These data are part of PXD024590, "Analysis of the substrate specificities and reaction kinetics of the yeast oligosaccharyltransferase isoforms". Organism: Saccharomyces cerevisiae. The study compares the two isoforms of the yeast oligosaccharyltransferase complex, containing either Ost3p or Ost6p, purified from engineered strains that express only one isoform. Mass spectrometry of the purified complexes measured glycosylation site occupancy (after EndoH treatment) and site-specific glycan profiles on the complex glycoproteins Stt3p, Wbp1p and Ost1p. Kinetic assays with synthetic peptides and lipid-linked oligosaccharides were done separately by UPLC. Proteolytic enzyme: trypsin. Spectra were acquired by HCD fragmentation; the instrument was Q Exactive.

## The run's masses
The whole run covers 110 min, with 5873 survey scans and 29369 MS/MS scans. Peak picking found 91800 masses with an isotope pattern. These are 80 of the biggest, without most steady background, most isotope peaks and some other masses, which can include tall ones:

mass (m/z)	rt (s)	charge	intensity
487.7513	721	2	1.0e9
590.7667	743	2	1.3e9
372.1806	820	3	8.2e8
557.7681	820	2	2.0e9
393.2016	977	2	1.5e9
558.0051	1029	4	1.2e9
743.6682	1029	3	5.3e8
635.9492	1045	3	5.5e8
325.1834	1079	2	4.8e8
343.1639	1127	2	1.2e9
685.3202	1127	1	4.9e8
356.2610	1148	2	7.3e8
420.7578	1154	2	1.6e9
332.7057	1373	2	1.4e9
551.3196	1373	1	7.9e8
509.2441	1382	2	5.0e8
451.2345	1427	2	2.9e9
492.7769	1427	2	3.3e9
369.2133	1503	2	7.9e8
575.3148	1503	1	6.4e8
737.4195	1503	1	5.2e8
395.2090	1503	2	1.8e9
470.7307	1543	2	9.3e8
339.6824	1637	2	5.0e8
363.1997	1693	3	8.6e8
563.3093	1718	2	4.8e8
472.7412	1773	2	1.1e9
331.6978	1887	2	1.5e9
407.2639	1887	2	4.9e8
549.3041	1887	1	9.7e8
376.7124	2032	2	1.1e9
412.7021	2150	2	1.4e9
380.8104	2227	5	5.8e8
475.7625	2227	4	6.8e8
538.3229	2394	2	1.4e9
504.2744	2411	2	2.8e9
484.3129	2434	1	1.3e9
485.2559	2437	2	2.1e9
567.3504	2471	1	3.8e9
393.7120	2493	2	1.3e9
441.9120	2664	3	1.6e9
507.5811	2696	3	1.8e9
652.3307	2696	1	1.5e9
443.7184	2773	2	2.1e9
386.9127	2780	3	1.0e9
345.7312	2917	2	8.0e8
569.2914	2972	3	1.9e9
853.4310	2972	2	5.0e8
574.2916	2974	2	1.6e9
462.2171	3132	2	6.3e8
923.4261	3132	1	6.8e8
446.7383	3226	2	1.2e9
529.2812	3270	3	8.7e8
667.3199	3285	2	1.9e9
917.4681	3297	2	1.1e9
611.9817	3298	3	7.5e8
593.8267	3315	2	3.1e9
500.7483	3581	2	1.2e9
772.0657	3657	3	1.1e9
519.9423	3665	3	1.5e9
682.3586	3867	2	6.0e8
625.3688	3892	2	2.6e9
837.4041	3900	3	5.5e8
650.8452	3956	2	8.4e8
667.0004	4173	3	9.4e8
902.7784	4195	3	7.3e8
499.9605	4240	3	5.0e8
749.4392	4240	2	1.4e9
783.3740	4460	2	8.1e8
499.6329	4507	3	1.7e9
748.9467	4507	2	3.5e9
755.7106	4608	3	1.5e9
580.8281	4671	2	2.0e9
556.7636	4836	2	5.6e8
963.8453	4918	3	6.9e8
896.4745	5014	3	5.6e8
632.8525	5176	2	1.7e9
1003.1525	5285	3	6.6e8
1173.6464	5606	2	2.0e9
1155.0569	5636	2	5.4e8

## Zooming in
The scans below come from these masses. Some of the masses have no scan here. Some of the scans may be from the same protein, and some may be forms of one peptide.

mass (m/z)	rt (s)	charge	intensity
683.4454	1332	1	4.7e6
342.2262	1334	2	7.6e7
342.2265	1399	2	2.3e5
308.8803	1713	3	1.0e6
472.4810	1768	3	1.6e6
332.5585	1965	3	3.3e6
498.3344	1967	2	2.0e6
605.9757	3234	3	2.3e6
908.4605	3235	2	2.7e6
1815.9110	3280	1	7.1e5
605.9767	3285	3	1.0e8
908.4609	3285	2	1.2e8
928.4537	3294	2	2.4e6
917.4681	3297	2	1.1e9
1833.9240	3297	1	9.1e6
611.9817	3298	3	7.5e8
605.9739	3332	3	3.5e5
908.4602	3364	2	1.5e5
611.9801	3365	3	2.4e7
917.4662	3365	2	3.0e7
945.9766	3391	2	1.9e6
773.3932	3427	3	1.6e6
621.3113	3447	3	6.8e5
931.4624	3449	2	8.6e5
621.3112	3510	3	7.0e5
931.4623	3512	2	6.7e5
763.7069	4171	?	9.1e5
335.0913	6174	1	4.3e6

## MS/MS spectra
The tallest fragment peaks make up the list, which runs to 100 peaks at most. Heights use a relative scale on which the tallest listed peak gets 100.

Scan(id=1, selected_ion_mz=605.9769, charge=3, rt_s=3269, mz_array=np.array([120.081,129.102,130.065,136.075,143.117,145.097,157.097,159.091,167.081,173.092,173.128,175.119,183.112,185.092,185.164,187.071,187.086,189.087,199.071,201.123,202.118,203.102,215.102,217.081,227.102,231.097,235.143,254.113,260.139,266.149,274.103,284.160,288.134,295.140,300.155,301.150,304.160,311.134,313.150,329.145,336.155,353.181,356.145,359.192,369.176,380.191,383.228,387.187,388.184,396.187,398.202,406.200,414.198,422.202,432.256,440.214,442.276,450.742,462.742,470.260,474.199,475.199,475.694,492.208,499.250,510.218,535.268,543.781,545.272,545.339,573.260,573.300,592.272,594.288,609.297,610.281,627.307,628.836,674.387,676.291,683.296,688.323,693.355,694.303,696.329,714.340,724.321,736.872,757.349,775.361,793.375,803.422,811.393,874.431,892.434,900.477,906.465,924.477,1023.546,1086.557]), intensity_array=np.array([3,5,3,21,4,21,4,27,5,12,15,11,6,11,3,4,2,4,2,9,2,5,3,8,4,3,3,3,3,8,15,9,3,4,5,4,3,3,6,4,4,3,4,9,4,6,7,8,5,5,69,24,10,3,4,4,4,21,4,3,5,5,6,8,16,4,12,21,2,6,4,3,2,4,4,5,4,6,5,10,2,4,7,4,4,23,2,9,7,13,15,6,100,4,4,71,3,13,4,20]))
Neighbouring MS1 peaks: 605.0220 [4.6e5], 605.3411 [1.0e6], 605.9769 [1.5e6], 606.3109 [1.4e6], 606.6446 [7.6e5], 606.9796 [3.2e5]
Ion assignments:
301.150,y3 +D[Dehydrated]GK
398.202,y4 +P
499.250,y5 +T
627.307,y6 +Q
714.340,y7 +S
811.393,y8 +P
406.200,y8^2
924.477,y9 +L
462.742,y9^2
1023.546,y10 +V
173.092,b2 +TA
336.155,b3 +Y
510.218,b5 +SS
694.303,b7 +PS
793.375,b8 +V
892.434,b9 +V
129.102,y1-H2O
380.191,y4-H2O
609.297,y6-H2O
610.281,y6-NH3
696.329,y7-H2O
906.465,y9-H2O
492.208,b5-H2O
676.291,b7-H2O
775.361,b8-H2O
874.431,b9-H2O
145.097,a2
157.097,SP-CO internal
167.081,SP-H2O internal
185.092,SP internal
266.149,PSV-H2O internal
284.160,PSV internal
295.140,PSQ-H2O internal
313.150,PSQ internal
383.228,PSVV internal
414.198,PSQT internal
136.075,immonium Y
Peptide: TAYSSPSVVLPSQTPD[Dehydrated]GK
Confidence: 0.85
Could also be: none of these (0.15)
From: Dolichyl-diphosphooligosaccharide--protein glycosyltransferase subunit STT3 (STT3, P39007)

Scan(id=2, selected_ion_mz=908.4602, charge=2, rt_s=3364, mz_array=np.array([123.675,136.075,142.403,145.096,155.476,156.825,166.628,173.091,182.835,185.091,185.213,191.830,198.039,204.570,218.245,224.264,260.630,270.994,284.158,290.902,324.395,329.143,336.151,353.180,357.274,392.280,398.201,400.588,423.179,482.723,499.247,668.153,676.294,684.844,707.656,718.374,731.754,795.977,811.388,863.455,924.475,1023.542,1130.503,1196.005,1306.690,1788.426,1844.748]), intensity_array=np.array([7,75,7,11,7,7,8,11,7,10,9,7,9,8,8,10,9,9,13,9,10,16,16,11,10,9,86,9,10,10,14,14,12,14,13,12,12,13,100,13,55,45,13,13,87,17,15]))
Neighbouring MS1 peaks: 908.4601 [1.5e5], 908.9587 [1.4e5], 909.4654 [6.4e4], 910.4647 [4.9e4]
Same neutral mass as scan 1, at another charge, but 2 min later. The peaks in common include scan 1's b2, b3, y4, y5, y8, y9 and y10.
Ion assignments:
398.201,y4
499.247,y5 +T
811.388,y8 +PSQ
924.475,y9 +L
1023.542,y10 +V
1306.690,y13 +PSV
173.091,b2 +TA
336.151,b3 +Y
423.179,b4 +S
676.294,b7-H2O
145.096,a2
185.091,SP internal
284.158,PSV internal
136.075,immonium Y
Peptide: TAYSSPSVVLPSQTPD[Dehydrated]GK
Confidence: 0.85
Could also be: none of these (0.15)
From: Dolichyl-diphosphooligosaccharide--protein glycosyltransferase subunit STT3 (STT3, P39007)

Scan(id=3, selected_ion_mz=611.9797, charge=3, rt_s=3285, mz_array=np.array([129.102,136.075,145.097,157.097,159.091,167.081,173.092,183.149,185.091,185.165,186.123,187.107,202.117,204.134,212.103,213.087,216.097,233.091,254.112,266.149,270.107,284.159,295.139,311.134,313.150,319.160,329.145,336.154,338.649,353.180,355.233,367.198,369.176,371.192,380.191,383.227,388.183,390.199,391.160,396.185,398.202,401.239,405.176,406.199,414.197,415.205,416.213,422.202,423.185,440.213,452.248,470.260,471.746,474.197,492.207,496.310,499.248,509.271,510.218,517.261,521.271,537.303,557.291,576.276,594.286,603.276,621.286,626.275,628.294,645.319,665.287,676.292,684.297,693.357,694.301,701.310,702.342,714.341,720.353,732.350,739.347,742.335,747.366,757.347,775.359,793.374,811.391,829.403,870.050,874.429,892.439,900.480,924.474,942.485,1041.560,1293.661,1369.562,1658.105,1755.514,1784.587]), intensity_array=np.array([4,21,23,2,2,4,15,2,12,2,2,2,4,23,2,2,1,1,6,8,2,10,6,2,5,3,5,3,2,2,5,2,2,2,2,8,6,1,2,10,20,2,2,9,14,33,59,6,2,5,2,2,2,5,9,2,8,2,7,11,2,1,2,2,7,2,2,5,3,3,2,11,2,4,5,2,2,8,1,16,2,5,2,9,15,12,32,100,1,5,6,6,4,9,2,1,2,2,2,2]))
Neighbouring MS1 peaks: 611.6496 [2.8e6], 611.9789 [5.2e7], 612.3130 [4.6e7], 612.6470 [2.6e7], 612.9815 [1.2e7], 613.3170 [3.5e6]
Against scan 1, this peptide measures about 18.01 Da heavier. Shared peaks include that scan's b2, b3, b5, b7, b8 and b9. Shifted by that mass: scan 1's y3 to 319.160, y4 to 416.213, y5 to 517.261, y6 to 645.319, y7 to 732.350.
Ion assignments:
204.134,y2 +GK
319.160,y3 +D
416.213,y4 +P
517.261,y5 +T
645.319,y6 +Q
732.350,y7 +S
829.403,y8 +P
415.205,y8^2
942.485,y9 +L
471.746,y9^2
1041.560,y10 +V
173.092,b2 +TA
336.154,b3 +Y
423.185,b4 +S
510.218,b5 +S
694.301,b7 +PS
793.374,b8 +V
892.439,b9 +V
129.102,y1-H2O
186.123,y2-H2O
187.107,y2-NH3
398.202,y4-H2O
499.248,y5-H2O
628.294,y6-NH3
714.341,y7-H2O
811.391,y8-H2O
406.199,y8-H2O^2
924.474,y9-H2O
405.176,b4-H2O
492.207,b5-H2O
676.292,b7-H2O
775.359,b8-H2O
874.429,b9-H2O
145.097,a2
157.097,SP-CO internal
167.081,SP-H2O internal
185.091,SP internal
213.087,PD internal
216.097,SQ internal
266.149,PSV-H2O internal
270.107,PDG internal
284.159,PSV internal
295.139,PSQ-H2O internal
313.150,PSQ internal
371.192,SPSV internal
383.227,PSVV internal
414.197,PSQT internal
496.310,PSVVL internal
626.275,PSQTPD internal
136.075,immonium Y
Peptide: TAYSSPSVVLPSQTPDGK
Confidence: 0.99
From: Dolichyl-diphosphooligosaccharide--protein glycosyltransferase subunit STT3 (STT3, P39007)

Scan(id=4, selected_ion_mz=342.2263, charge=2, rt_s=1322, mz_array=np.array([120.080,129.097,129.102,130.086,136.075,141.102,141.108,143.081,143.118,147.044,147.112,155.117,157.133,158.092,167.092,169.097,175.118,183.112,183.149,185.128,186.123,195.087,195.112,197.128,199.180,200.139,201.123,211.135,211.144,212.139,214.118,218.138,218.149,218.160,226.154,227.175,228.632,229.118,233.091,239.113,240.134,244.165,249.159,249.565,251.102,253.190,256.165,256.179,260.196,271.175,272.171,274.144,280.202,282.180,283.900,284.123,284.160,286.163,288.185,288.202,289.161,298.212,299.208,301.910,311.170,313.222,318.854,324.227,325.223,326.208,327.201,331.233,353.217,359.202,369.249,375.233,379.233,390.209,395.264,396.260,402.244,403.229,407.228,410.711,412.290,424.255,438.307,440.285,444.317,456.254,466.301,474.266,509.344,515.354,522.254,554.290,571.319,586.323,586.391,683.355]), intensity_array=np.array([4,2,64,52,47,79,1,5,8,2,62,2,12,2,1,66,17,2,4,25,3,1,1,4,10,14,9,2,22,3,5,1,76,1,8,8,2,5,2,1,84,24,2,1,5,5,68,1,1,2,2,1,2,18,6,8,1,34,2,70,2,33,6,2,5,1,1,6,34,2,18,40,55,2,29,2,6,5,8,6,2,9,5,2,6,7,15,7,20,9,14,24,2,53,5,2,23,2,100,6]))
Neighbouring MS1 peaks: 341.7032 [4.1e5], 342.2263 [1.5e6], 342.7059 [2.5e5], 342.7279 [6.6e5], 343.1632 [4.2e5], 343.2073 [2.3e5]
Ion assignments:
147.112,y1 +K
218.149,y2 +A
331.233,y3 +L
444.317,y4 +L
515.354,y5 +A
586.391,y6 +A
169.097,b2 +PA
240.134,b3 +A
353.217,b4 +L
466.301,b5 +L
129.102,y1-H2O
130.086,y1-NH3
200.139,y2-H2O
201.123,y2-NH3
313.222,y3-H2O
141.102,a2
212.139,a3
325.223,a4
438.307,a5
143.081,AA internal
157.133,AL-CO internal
185.128,AL internal
199.180,LL-CO internal
227.175,LL internal
256.165,AAL internal
298.212,ALL internal
369.249,AALL internal
Peptide: PAALLAK
Confidence: 0.99
From: Dolichyl-diphosphooligosaccharide--protein glycosyltransferase subunit STT3 (STT3, P39007)

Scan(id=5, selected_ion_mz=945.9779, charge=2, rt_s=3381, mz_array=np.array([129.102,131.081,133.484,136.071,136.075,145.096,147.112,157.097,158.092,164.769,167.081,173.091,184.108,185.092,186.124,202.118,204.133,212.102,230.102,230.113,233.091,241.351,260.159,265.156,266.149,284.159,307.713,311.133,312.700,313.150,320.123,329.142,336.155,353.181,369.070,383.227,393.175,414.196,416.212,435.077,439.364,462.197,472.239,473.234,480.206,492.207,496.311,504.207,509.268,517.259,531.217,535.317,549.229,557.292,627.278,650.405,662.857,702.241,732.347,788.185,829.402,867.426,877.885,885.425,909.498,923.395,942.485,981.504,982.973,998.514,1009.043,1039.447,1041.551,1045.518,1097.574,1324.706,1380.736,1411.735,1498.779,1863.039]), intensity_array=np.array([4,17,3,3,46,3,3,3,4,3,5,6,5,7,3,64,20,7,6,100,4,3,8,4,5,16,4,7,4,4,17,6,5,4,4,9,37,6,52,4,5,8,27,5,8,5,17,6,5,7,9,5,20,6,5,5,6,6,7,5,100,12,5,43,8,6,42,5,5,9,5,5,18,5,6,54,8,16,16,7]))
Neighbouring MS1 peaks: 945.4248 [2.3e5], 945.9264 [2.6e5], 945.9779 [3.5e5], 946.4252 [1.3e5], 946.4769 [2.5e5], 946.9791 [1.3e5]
Against scan 3, the neutral mass is about 57.02 Da heavier. The peaks in common include scan 3's y2, y4, y5, y7, y8, y9 and y10. Shifted by that mass: that scan's b2 to 230.113, b3 to 393.175, b4 to 480.206.
Ion assignments:
147.112,y1 +K
204.133,y2 +G
416.212,y4 +PD
517.259,y5 +T
732.347,y7 +SQ
829.402,y8 +P
942.485,y9 +L
1041.551,y10 +V
1324.706,y13 +PSV
662.857,y13^2
1411.735,y14 +S
1498.779,y15 +S
230.113,b2 +[Carbamidomethyl]-TA
393.175,b3 +Y
480.206,b4 +S
129.102,y1-H2O
186.124,y2-H2O
212.102,b2-H2O
462.197,b4-H2O
549.229,b5-H2O
131.081,a1
202.118,a2
157.097,SP-CO internal
167.081,SP-H2O internal
185.092,SP internal
266.149,PSV-H2O internal
284.159,PSV internal
313.150,PSQ internal
383.227,PSVV internal
414.196,PSQT internal
496.311,PSVVL internal
136.075,immonium Y
Peptide: [Carbamidomethyl]-TAYSSPSVVLPSQTPDGK
Confidence: 0.75
Could also be: none of these (0.25)
From: Dolichyl-diphosphooligosaccharide--protein glycosyltransferase subunit STT3 (STT3, P39007), if the peptide is right

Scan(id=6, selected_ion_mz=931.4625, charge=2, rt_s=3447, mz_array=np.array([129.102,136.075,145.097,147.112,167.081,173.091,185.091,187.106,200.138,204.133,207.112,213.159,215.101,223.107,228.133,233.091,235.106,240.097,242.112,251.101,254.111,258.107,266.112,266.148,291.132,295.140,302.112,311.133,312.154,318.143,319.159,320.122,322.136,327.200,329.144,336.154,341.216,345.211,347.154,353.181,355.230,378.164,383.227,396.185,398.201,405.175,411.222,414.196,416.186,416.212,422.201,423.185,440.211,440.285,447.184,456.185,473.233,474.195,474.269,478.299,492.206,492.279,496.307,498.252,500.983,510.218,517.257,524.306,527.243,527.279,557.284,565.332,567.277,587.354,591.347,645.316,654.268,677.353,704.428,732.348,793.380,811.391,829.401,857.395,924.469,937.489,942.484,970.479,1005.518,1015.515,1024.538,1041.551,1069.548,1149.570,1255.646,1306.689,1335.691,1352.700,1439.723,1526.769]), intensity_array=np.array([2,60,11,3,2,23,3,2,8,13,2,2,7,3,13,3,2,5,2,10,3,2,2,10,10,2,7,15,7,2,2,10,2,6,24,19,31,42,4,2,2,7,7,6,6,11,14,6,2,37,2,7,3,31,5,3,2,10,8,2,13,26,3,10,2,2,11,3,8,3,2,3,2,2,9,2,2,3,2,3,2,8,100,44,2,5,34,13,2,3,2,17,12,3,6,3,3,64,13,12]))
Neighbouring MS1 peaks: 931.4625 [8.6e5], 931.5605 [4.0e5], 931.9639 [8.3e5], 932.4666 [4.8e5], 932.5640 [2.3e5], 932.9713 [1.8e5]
Against scan 3, the neutral mass is about 27.99 Da heavier. Shared peaks include scan 3's y3, y4, y5, y6, y7, y8, y9 and y10.
Ion assignments:
147.112,y1 +K
204.133,y2 +G
319.159,y3 +D
416.212,y4 +P
517.257,y5 +T
645.316,y6 +Q
732.348,y7 +S
829.401,y8 +P
942.484,y9 +L
1041.551,y10 +V
1255.646,y12 +S[Formyl]V
1352.700,y13 +P
1439.723,y14 +S
1526.769,y15 +S
173.091,b2 +TA
336.154,b3 +Y
423.185,b4 +S
510.218,b5 +S
129.102,y1-H2O
187.106,y2-NH3
398.201,y4-H2O
811.391,y8-H2O
924.469,y9-H2O
318.143,b3-H2O
405.175,b4-H2O
492.206,b5-H2O
145.097,a2
167.081,SP-H2O internal
185.091,SP internal
207.112,AY-CO internal
213.159,VL internal
215.101,S[Formyl]V internal
223.107,YS-CO internal
233.091,YS-H2O internal
235.106,AY internal
251.101,YS internal
312.154,PS[Formyl]V internal
322.136,AYS internal
411.222,PS[Formyl]VV internal
414.196,PSQT internal
524.306,PS[Formyl]VVL internal
136.075,immonium Y
Peptide: TAYSSPS[Formyl]VVLPSQTPDGK
Confidence: 0.85
Could also be: none of these (0.15)
From: Dolichyl-diphosphooligosaccharide--protein glycosyltransferase subunit STT3 (STT3, P39007)

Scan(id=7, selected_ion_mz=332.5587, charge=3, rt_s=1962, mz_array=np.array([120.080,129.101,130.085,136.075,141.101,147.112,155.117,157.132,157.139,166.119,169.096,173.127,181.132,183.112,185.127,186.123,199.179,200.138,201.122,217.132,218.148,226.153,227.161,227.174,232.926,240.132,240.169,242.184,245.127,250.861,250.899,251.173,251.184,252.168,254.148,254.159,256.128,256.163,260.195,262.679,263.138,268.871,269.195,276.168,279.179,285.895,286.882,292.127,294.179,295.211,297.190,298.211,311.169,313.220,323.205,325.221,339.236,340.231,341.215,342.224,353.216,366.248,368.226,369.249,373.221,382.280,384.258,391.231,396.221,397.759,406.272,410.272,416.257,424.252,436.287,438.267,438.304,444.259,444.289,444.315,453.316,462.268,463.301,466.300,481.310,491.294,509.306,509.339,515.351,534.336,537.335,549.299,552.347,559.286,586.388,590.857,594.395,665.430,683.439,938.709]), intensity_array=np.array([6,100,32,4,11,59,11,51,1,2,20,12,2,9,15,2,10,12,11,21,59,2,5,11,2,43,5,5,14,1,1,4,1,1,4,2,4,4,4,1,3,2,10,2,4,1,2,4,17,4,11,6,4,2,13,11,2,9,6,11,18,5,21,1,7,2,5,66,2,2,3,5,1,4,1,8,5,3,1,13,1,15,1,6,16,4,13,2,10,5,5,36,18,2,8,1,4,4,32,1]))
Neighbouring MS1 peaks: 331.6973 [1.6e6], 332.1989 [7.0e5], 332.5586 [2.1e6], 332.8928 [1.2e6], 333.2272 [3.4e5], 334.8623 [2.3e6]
Against scan 4, the neutral mass is about 312.22 Da heavier. Recurring here: that scan's y1, y2, y4, y5 and y6. Moved by the same mass: that scan's b2 to 481.310 (b5 here), b3 to 552.347 (b6 here), b4 to 665.430 (b7 here).
Ion assignments:
147.112,y1 +K
218.148,y2 +A
166.119,y3^2 +L
444.315,y4 +L
515.351,y5 +A
586.388,y6 +A
683.439,y7 +P
342.224,y7^2
406.272,y8^2 +K
185.127,b2 +AI
313.220,b3 +K
410.272,b4 +P
481.310,b5 +A
552.347,b6 +A
665.430,b7 +L
129.101,y1-H2O
130.085,y1-NH3
200.138,y2-H2O
201.122,y2-NH3
397.759,y8-NH3^2
295.211,b3-H2O
463.301,b5-H2O
534.336,b6-H2O
157.132,a2
382.280,a4
453.316,a5
240.132,PAA internal
256.163,AAL internal
297.190,KPA internal
298.211,ALL internal
339.236,IKP internal
353.216,PAAL internal
368.226,KPAA internal
369.249,AALL internal
466.300,PAALL internal
537.335,PAALLA internal
Peptide: AIKPAALLAK
Confidence: 0.99
From: Dolichyl-diphosphooligosaccharide--protein glycosyltransferase subunit STT3 (STT3, P39007)

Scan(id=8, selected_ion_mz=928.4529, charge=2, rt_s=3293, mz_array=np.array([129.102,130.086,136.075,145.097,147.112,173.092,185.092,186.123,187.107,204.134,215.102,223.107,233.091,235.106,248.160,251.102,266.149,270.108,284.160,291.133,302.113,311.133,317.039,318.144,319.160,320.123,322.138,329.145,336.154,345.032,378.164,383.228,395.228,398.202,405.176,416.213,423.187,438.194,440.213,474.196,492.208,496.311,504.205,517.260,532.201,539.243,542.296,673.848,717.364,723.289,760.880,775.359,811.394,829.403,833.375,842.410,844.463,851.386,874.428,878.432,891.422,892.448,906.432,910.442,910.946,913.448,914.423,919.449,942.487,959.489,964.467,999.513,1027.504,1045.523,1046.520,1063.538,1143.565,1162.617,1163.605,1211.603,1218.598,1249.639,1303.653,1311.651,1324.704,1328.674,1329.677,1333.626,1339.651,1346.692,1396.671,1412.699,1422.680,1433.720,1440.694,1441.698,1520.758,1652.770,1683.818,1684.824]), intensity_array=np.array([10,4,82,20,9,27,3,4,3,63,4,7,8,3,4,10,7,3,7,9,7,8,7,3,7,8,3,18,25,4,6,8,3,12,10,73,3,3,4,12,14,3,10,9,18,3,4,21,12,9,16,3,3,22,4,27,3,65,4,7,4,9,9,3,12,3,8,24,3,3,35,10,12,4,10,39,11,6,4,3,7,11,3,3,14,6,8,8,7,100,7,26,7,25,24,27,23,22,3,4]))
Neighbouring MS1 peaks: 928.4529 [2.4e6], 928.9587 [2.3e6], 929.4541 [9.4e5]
Ion assignments: none
Peptide: no peptide assigned

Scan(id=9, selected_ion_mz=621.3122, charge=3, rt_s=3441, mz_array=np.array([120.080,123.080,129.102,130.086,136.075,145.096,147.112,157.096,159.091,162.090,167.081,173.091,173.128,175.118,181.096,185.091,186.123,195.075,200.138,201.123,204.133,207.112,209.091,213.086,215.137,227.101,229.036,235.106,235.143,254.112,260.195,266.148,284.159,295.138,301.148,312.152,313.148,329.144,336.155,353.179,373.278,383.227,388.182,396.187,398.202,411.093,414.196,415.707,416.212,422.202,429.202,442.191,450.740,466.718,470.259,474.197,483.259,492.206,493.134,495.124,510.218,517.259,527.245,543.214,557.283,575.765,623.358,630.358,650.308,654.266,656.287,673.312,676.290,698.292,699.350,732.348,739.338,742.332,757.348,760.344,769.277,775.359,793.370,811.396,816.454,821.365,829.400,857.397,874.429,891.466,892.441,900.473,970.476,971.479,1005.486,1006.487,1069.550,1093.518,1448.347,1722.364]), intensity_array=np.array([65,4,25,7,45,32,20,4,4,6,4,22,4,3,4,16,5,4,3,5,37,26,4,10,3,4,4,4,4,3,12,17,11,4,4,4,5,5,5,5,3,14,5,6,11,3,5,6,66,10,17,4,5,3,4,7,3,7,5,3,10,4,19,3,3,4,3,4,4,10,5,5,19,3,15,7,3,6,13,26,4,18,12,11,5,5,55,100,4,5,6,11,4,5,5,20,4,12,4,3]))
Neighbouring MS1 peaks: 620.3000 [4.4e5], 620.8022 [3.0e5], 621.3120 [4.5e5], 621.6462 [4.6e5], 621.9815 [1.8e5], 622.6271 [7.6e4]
The same neutral mass as scan 6, at another charge and at about the same time. A modification may sit on another residue here, which would move the fragments between the two sites. The peaks in common include scan 6's b2, b3, b5, y1, y2 and y4.
Ion assignments:
147.112,y1 +K
204.133,y2 +G
416.212,y4 +PD
673.312,y6 +QT[Formyl]
760.344,y7 +S
857.397,y8 +P
429.202,y8^2
970.476,y9 +L
1069.550,y10 +V
173.091,b2 +TA
336.155,b3 +Y
510.218,b5 +SS
793.370,b8 +PSV
892.441,b9 +V
129.102,y1-H2O
130.086,y1-NH3
186.123,y2-H2O
301.148,y3-H2O
398.202,y4-H2O
527.245,y5-H2O
656.287,y6-NH3
742.332,y7-H2O
492.206,b5-H2O
676.290,b7-H2O
775.359,b8-H2O
874.429,b9-H2O
145.096,a2
157.096,SP-CO internal
167.081,SP-H2O internal
185.091,SP internal
207.112,AY-CO internal
209.091,T[Formyl]P-H2O internal
213.086,PD internal
227.101,T[Formyl]P internal
235.106,AY internal
266.148,PSV-H2O internal
284.159,PSV internal
295.138,PSQ-H2O internal
313.148,PSQ internal
383.227,PSVV internal
442.191,PSQT[Formyl] internal
654.266,PSQT[Formyl]PD internal
136.075,immonium Y
971.479,y9 iso1
Peptide: TAYSSPSVVLPSQT[Formyl]PDGK
Confidence: 0.80
Could also be: none of these (0.20)
From: Dolichyl-diphosphooligosaccharide--protein glycosyltransferase subunit STT3 (STT3, P39007), if the peptide is right

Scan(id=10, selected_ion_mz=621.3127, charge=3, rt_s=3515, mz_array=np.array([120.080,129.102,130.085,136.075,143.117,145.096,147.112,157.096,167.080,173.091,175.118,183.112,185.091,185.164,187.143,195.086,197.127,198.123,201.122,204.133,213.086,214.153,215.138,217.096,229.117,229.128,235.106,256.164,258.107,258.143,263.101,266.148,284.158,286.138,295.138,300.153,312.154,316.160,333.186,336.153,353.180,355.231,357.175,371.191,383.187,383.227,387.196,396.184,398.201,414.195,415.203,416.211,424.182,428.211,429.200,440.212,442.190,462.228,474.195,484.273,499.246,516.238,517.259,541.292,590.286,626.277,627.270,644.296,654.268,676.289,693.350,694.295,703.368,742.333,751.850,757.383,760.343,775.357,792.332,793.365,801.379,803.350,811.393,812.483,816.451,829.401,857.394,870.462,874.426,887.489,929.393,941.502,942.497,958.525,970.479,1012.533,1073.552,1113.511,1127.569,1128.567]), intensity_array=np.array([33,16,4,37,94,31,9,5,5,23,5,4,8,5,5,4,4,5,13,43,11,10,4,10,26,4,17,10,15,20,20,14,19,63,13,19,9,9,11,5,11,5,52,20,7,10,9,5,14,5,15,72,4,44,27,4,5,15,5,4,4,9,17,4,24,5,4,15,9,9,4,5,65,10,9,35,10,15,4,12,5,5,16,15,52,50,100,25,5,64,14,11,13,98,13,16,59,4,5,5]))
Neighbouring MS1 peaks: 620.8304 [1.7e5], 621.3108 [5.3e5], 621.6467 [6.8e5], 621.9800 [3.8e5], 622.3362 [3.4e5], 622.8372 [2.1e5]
Same neutral mass as scan 6, in a different charge state. A modification may sit on another residue here, which would move the fragments between the two sites. The peaks in common include scan 6's b2, b3, y1, y2, y4 and y5.
Ion assignments:
147.112,y1 +K
204.133,y2 +G
416.211,y4 +PD
517.259,y5 +T
760.343,y7 +S[Formyl]Q
857.394,y8 +P
429.200,y8^2
970.479,y9 +L
173.091,b2 +TA
336.153,b3 +Y
694.295,b7
793.365,b8 +V
129.102,y1-H2O
130.085,y1-NH3
398.201,y4-H2O
499.246,y5-H2O
742.333,y7-H2O
676.289,b7-H2O
775.357,b8-H2O
874.426,b9-H2O
145.096,a2
266.148,PSV-H2O internal
284.158,PSV internal
371.191,SPSV internal
383.227,PSVV internal
442.190,PS[Formyl]QT internal
654.268,PS[Formyl]QTPD internal
136.075,immonium Y
Peptide: TAYSSPSVVLPS[Formyl]QTPDGK
Confidence: 0.85
Could also be: none of these (0.15)
From: Dolichyl-diphosphooligosaccharide--protein glycosyltransferase subunit STT3 (STT3, P39007)

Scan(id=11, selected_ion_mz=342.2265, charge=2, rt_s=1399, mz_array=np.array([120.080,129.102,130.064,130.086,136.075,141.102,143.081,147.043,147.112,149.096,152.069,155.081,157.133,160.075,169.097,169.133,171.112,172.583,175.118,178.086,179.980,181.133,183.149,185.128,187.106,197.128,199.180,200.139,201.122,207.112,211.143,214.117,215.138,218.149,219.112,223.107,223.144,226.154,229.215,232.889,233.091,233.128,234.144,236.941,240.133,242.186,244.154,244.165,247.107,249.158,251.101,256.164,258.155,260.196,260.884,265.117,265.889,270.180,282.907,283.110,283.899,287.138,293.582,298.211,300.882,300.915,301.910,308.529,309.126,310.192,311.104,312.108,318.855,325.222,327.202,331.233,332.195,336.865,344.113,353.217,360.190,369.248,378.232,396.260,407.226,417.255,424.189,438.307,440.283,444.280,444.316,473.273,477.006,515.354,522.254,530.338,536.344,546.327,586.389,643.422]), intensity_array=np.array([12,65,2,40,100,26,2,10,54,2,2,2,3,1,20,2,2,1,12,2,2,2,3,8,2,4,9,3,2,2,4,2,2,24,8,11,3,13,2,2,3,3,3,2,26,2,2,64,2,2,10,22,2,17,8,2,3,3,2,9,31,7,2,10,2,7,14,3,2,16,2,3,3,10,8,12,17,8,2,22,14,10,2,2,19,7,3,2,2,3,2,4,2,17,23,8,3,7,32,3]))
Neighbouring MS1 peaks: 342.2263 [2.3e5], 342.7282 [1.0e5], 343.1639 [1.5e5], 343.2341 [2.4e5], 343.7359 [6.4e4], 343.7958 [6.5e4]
Same precursor as scan 4. Recurring here: that scan's b3, b4, y1, y2, y3, y4, y5 and y6.
Ion assignments:
147.112,y1 +K
218.149,y2 +A
331.233,y3 +L
444.316,y4 +L
515.354,y5 +A
586.389,y6 +A
169.097,b2 +PA
240.133,b3 +A
353.217,b4 +L
129.102,y1-H2O
130.086,y1-NH3
200.139,y2-H2O
201.122,y2-NH3
141.102,a2
325.222,a4
256.164,AAL internal
298.211,ALL internal
369.248,AALL internal
Peptide: PAALLAK
Confidence: 0.99
From: Dolichyl-diphosphooligosaccharide--protein glycosyltransferase subunit STT3 (STT3, P39007)

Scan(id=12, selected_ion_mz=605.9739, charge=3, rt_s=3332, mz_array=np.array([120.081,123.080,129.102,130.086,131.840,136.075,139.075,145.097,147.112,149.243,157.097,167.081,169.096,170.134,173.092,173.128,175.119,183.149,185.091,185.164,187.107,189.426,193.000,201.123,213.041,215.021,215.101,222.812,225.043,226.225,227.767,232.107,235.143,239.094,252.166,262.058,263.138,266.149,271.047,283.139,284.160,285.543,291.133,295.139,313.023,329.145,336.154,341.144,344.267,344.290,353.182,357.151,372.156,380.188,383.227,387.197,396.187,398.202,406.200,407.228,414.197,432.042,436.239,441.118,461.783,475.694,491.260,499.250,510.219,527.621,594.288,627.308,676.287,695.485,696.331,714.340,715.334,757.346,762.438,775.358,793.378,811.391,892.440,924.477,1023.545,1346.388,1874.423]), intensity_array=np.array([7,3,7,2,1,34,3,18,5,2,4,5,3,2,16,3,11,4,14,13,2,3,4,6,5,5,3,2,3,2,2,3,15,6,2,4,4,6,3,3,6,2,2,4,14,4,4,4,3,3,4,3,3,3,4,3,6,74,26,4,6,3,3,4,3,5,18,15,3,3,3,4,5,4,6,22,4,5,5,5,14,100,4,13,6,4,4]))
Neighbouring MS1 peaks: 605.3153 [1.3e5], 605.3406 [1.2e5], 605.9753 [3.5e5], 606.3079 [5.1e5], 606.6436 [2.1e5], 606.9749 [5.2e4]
The same neutral mass as scan 2, in a different charge state. Recurring here: that scan's b2, b3, y4, y5, y8, y9 and y10.
Ion assignments:
147.112,y1 +K
398.202,y4 +PD[Dehydrated]G
499.250,y5 +T
627.308,y6 +Q
714.340,y7 +S
811.391,y8 +P
406.200,y8^2
924.477,y9 +L
1023.545,y10 +V
173.092,b2 +TA
336.154,b3 +Y
510.219,b5 +SS
793.378,b8 +PSV
892.440,b9 +V
129.102,y1-H2O
130.086,y1-NH3
187.107,y2-NH3
283.139,y3-H2O
380.188,y4-H2O
696.331,y7-H2O
676.287,b7-H2O
775.358,b8-H2O
145.097,a2
157.097,SP-CO internal
167.081,SP-H2O internal
185.091,SP internal
266.149,PSV-H2O internal
284.160,PSV internal
383.227,PSVV internal
414.197,PSQT internal
136.075,immonium Y
Peptide: TAYSSPSVVLPSQTPD[Dehydrated]GK
Confidence: 0.85
Could also be: none of these (0.15)
From: Dolichyl-diphosphooligosaccharide--protein glycosyltransferase subunit STT3 (STT3, P39007)

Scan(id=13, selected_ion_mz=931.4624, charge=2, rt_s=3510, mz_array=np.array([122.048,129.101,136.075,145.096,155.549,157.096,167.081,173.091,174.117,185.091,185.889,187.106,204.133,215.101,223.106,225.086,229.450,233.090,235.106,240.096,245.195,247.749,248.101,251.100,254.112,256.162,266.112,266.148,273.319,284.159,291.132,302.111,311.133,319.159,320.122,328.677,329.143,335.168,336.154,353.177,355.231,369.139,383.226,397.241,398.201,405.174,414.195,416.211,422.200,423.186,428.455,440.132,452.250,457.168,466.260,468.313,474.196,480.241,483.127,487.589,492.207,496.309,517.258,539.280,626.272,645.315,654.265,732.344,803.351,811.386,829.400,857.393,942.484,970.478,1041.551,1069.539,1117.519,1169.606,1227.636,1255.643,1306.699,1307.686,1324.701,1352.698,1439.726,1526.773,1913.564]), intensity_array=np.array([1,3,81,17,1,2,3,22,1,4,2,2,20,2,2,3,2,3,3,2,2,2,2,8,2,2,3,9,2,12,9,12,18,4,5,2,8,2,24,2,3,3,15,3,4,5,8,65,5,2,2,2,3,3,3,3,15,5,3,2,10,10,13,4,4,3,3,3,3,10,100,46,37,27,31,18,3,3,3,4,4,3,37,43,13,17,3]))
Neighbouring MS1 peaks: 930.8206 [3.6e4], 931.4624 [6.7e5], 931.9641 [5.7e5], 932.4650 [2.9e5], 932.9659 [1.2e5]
Same precursor as scan 6. Recurring here: that scan's y7, y8, y9, y10, y12, y13, y14 and y15.
Ion assignments:
204.133,y2 +GK
319.159,y3 +D
416.211,y4 +P
517.258,y5 +T
645.315,y6 +Q
732.344,y7 +S
829.400,y8 +P
942.484,y9 +L
1041.551,y10 +V
1255.643,y12 +S[Formyl]V
1352.698,y13 +P
1439.726,y14 +S
1526.773,y15 +S
173.091,b2 +TA
336.154,b3 +Y
423.186,b4 +S
129.101,y1-H2O
187.106,y2-NH3
398.201,y4-H2O
811.386,y8-H2O
405.174,b4-H2O
492.207,b5-H2O
803.351,b8-H2O
145.096,a2
157.096,SP-CO internal
167.081,SP-H2O internal
185.091,SP internal
215.101,S[Formyl]V internal
223.106,YS-CO internal
233.090,YS-H2O internal
235.106,AY internal
251.100,YS internal
397.241,VLPS internal
414.195,PSQT internal
626.272,PSQTPD internal
136.075,immonium Y
Peptide: TAYSSPS[Formyl]VVLPSQTPDGK
Confidence: 0.75
Could also be: TAYSS[Formyl]PSVVLPSQTPDGK (0.10); none of these (0.15)
From: Dolichyl-diphosphooligosaccharide--protein glycosyltransferase subunit STT3 (STT3, P39007)

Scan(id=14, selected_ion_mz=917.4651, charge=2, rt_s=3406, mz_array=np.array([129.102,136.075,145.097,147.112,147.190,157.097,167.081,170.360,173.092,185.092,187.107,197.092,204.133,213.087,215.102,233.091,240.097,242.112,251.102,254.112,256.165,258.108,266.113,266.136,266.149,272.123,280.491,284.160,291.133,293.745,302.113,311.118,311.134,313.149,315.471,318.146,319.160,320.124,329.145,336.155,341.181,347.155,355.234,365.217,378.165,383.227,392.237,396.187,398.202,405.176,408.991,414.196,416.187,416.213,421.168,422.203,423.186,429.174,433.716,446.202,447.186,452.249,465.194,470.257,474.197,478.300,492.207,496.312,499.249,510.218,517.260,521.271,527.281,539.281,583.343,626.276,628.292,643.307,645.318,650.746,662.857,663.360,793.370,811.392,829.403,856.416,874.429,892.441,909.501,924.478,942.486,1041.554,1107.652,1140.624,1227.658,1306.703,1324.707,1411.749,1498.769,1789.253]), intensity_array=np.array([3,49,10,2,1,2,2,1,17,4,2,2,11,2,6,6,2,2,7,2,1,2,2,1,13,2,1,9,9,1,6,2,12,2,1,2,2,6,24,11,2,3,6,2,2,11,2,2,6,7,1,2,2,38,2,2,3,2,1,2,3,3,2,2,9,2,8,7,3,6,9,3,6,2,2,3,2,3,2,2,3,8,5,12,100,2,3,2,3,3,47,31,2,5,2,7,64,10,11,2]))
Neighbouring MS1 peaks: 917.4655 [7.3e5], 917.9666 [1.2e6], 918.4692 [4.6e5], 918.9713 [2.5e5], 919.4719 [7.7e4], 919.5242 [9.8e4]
The same neutral mass as scan 3, at another charge, but 2 min later. Recurring here: scan 3's y2, y3, y4, y5, y6, y8, y9 and y10.
Ion assignments:
147.112,y1 +K
204.133,y2 +G
319.160,y3 +D
416.213,y4 +P
517.260,y5 +T
645.318,y6 +Q
829.403,y8 +PS
942.486,y9 +L
1041.554,y10 +V
1140.624,y11 +V
1227.658,y12 +S
1324.707,y13 +P
662.857,y13^2
1411.749,y14 +S
1498.769,y15 +S
173.092,b2 +TA
336.155,b3 +Y
423.186,b4 +S
510.218,b5 +S
793.370,b8 +PSV
892.441,b9 +V
129.102,y1-H2O
187.107,y2-NH3
398.202,y4-H2O
499.249,y5-H2O
628.292,y6-NH3
811.392,y8-H2O
924.478,y9-H2O
1306.703,y13-H2O
318.146,b3-H2O
405.176,b4-H2O
492.207,b5-H2O
874.429,b9-H2O
145.097,a2
157.097,SP-CO internal
167.081,SP-H2O internal
185.092,SP internal
213.087,PD internal
233.091,YS-H2O internal
251.102,YS internal
254.112,SSP-H2O internal
266.149,PSV-H2O internal
272.123,SSP internal
284.160,PSV internal
313.149,PSQ internal
383.227,PSVV internal
414.196,PSQT internal
496.312,PSVVL internal
626.276,PSQTPD internal
136.075,immonium Y
Peptide: TAYSSPSVVLPSQTPDGK
Confidence: 0.99
From: Dolichyl-diphosphooligosaccharide--protein glycosyltransferase subunit STT3 (STT3, P39007)

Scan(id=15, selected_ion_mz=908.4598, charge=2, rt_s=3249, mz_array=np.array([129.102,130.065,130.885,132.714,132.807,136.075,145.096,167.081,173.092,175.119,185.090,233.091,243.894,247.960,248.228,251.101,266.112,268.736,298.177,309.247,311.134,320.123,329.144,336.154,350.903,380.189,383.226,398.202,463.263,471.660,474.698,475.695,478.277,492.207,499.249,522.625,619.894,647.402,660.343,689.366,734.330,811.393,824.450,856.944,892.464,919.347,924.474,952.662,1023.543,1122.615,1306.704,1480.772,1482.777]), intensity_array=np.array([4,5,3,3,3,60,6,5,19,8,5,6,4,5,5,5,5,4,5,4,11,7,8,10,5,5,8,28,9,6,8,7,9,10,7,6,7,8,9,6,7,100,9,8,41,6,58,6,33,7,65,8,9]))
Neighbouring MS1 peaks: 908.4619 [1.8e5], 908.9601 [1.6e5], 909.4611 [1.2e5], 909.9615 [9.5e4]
The same precursor as scan 2, but 2 min earlier. The peaks in common include that scan's b2, b3, y4, y5, y8, y9, y10 and y13.
Ion assignments:
398.202,y4
499.249,y5 +T
811.393,y8 +PSQ
924.474,y9 +L
1023.543,y10 +V
1122.615,y11 +V
1306.704,y13 +PS
1480.772,y15 +SS
173.092,b2 +TA
336.154,b3 +Y
129.102,y1-H2O
380.189,y4-H2O
492.207,b5-H2O
145.096,a2
167.081,SP-H2O internal
185.090,SP internal
233.091,YS-H2O internal
251.101,YS internal
298.177,LPS internal
383.226,PSVV internal
136.075,immonium Y
Peptide: TAYSSPSVVLPSQTPD[Dehydrated]GK
Confidence: 0.85
Could also be: none of these (0.15)
From: Dolichyl-diphosphooligosaccharide--protein glycosyltransferase subunit STT3 (STT3, P39007)

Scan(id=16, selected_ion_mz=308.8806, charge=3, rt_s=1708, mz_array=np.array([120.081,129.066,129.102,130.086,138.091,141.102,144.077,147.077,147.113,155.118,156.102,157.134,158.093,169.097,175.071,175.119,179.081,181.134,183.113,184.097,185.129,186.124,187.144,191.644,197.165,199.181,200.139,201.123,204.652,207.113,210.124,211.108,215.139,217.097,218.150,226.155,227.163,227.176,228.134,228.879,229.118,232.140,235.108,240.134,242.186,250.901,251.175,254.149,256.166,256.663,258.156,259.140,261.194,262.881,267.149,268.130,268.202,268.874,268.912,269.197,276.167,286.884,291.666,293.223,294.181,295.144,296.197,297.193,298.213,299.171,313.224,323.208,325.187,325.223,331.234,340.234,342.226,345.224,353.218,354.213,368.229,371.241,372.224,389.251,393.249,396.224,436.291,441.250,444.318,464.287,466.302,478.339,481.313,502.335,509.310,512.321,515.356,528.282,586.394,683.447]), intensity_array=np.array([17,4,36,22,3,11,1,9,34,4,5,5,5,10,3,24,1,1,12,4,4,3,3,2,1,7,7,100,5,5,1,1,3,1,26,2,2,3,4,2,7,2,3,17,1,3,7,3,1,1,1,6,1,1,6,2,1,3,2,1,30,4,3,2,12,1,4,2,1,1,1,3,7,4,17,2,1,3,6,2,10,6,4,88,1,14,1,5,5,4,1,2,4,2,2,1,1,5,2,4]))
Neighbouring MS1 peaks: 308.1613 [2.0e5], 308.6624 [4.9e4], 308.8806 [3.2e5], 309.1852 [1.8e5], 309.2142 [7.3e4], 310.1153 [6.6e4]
Against scan 7, this peptide measures about 71.03 Da lighter. The peaks in common include scan 7's y1, y2, y4, y5, y6, y7 and y7^2. Shifted by that mass: scan 7's b3 to 242.186 (b2 here), b6 to 481.313 (b5 here).
Ion assignments:
147.113,y1 +K
218.150,y2 +A
331.234,y3 +L
444.318,y4 +L
515.356,y5 +A
586.394,y6 +A
683.447,y7 +P
342.226,y7^2
242.186,b2 +IK
481.313,b5 +PAA
129.102,y1-H2O
130.086,y1-NH3
200.139,y2-H2O
201.123,y2-NH3
313.224,y3-H2O
393.249,b4-NH3
464.287,b5-NH3
240.134,PAA internal
256.166,AAL internal
297.193,KPA internal
298.213,ALL internal
353.218,PAAL internal
368.229,KPAA internal
466.302,PAALL internal
Peptide: IKPAALLAK
Confidence: 0.99
From: Dolichyl-diphosphooligosaccharide--protein glycosyltransferase subunit STT3 (STT3, P39007)

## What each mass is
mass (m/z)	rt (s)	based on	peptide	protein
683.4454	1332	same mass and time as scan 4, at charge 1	PAALLAK	STT3
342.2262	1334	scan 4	PAALLAK	STT3
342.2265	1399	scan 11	PAALLAK	STT3
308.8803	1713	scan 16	IKPAALLAK	STT3
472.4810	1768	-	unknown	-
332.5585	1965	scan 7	AIKPAALLAK	STT3
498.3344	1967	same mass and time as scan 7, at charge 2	AIKPAALLAK	STT3
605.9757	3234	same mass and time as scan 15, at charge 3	TAYSSPSVVLPSQTPD[Dehydrated]GK	STT3
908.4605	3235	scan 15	TAYSSPSVVLPSQTPD[Dehydrated]GK	STT3
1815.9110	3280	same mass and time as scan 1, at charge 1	TAYSSPSVVLPSQTPD[Dehydrated]GK	STT3
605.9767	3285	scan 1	TAYSSPSVVLPSQTPD[Dehydrated]GK	STT3
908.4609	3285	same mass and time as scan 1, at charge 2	TAYSSPSVVLPSQTPD[Dehydrated]GK	STT3
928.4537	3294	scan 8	unknown	-
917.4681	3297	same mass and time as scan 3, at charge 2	TAYSSPSVVLPSQTPDGK	STT3
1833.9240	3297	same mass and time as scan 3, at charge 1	TAYSSPSVVLPSQTPDGK	STT3
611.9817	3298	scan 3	TAYSSPSVVLPSQTPDGK	STT3
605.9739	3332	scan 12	TAYSSPSVVLPSQTPD[Dehydrated]GK	STT3
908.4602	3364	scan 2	TAYSSPSVVLPSQTPD[Dehydrated]GK	STT3
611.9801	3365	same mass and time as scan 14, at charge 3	TAYSSPSVVLPSQTPDGK	STT3
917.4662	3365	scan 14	TAYSSPSVVLPSQTPDGK	STT3
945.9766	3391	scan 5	[Carbamidomethyl]-TAYSSPSVVLPSQTPDGK (uncertain)	STT3, if the peptide is right
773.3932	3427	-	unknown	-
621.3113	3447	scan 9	TAYSSPSVVLPSQT[Formyl]PDGK (uncertain)	STT3, if the peptide is right
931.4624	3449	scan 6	TAYSSPS[Formyl]VVLPSQTPDGK	STT3
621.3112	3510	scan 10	TAYSSPSVVLPS[Formyl]QTPDGK	STT3
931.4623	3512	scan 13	TAYSSPS[Formyl]VVLPSQTPDGK (site uncertain)	STT3
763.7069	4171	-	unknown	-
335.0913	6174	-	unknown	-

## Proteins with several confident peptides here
- Scans 1, 2, 3, 4, 6, 7, 10, 11, 12, 13, 14, 15 and 16: 4 peptides of Dolichyl-diphosphooligosaccharide--protein glycosyltransferase subunit STT3 (STT3, P39007). These scans cover residues 439-448 and 472-489 of its 718 residues. Scans 5 and 9 may belong here too.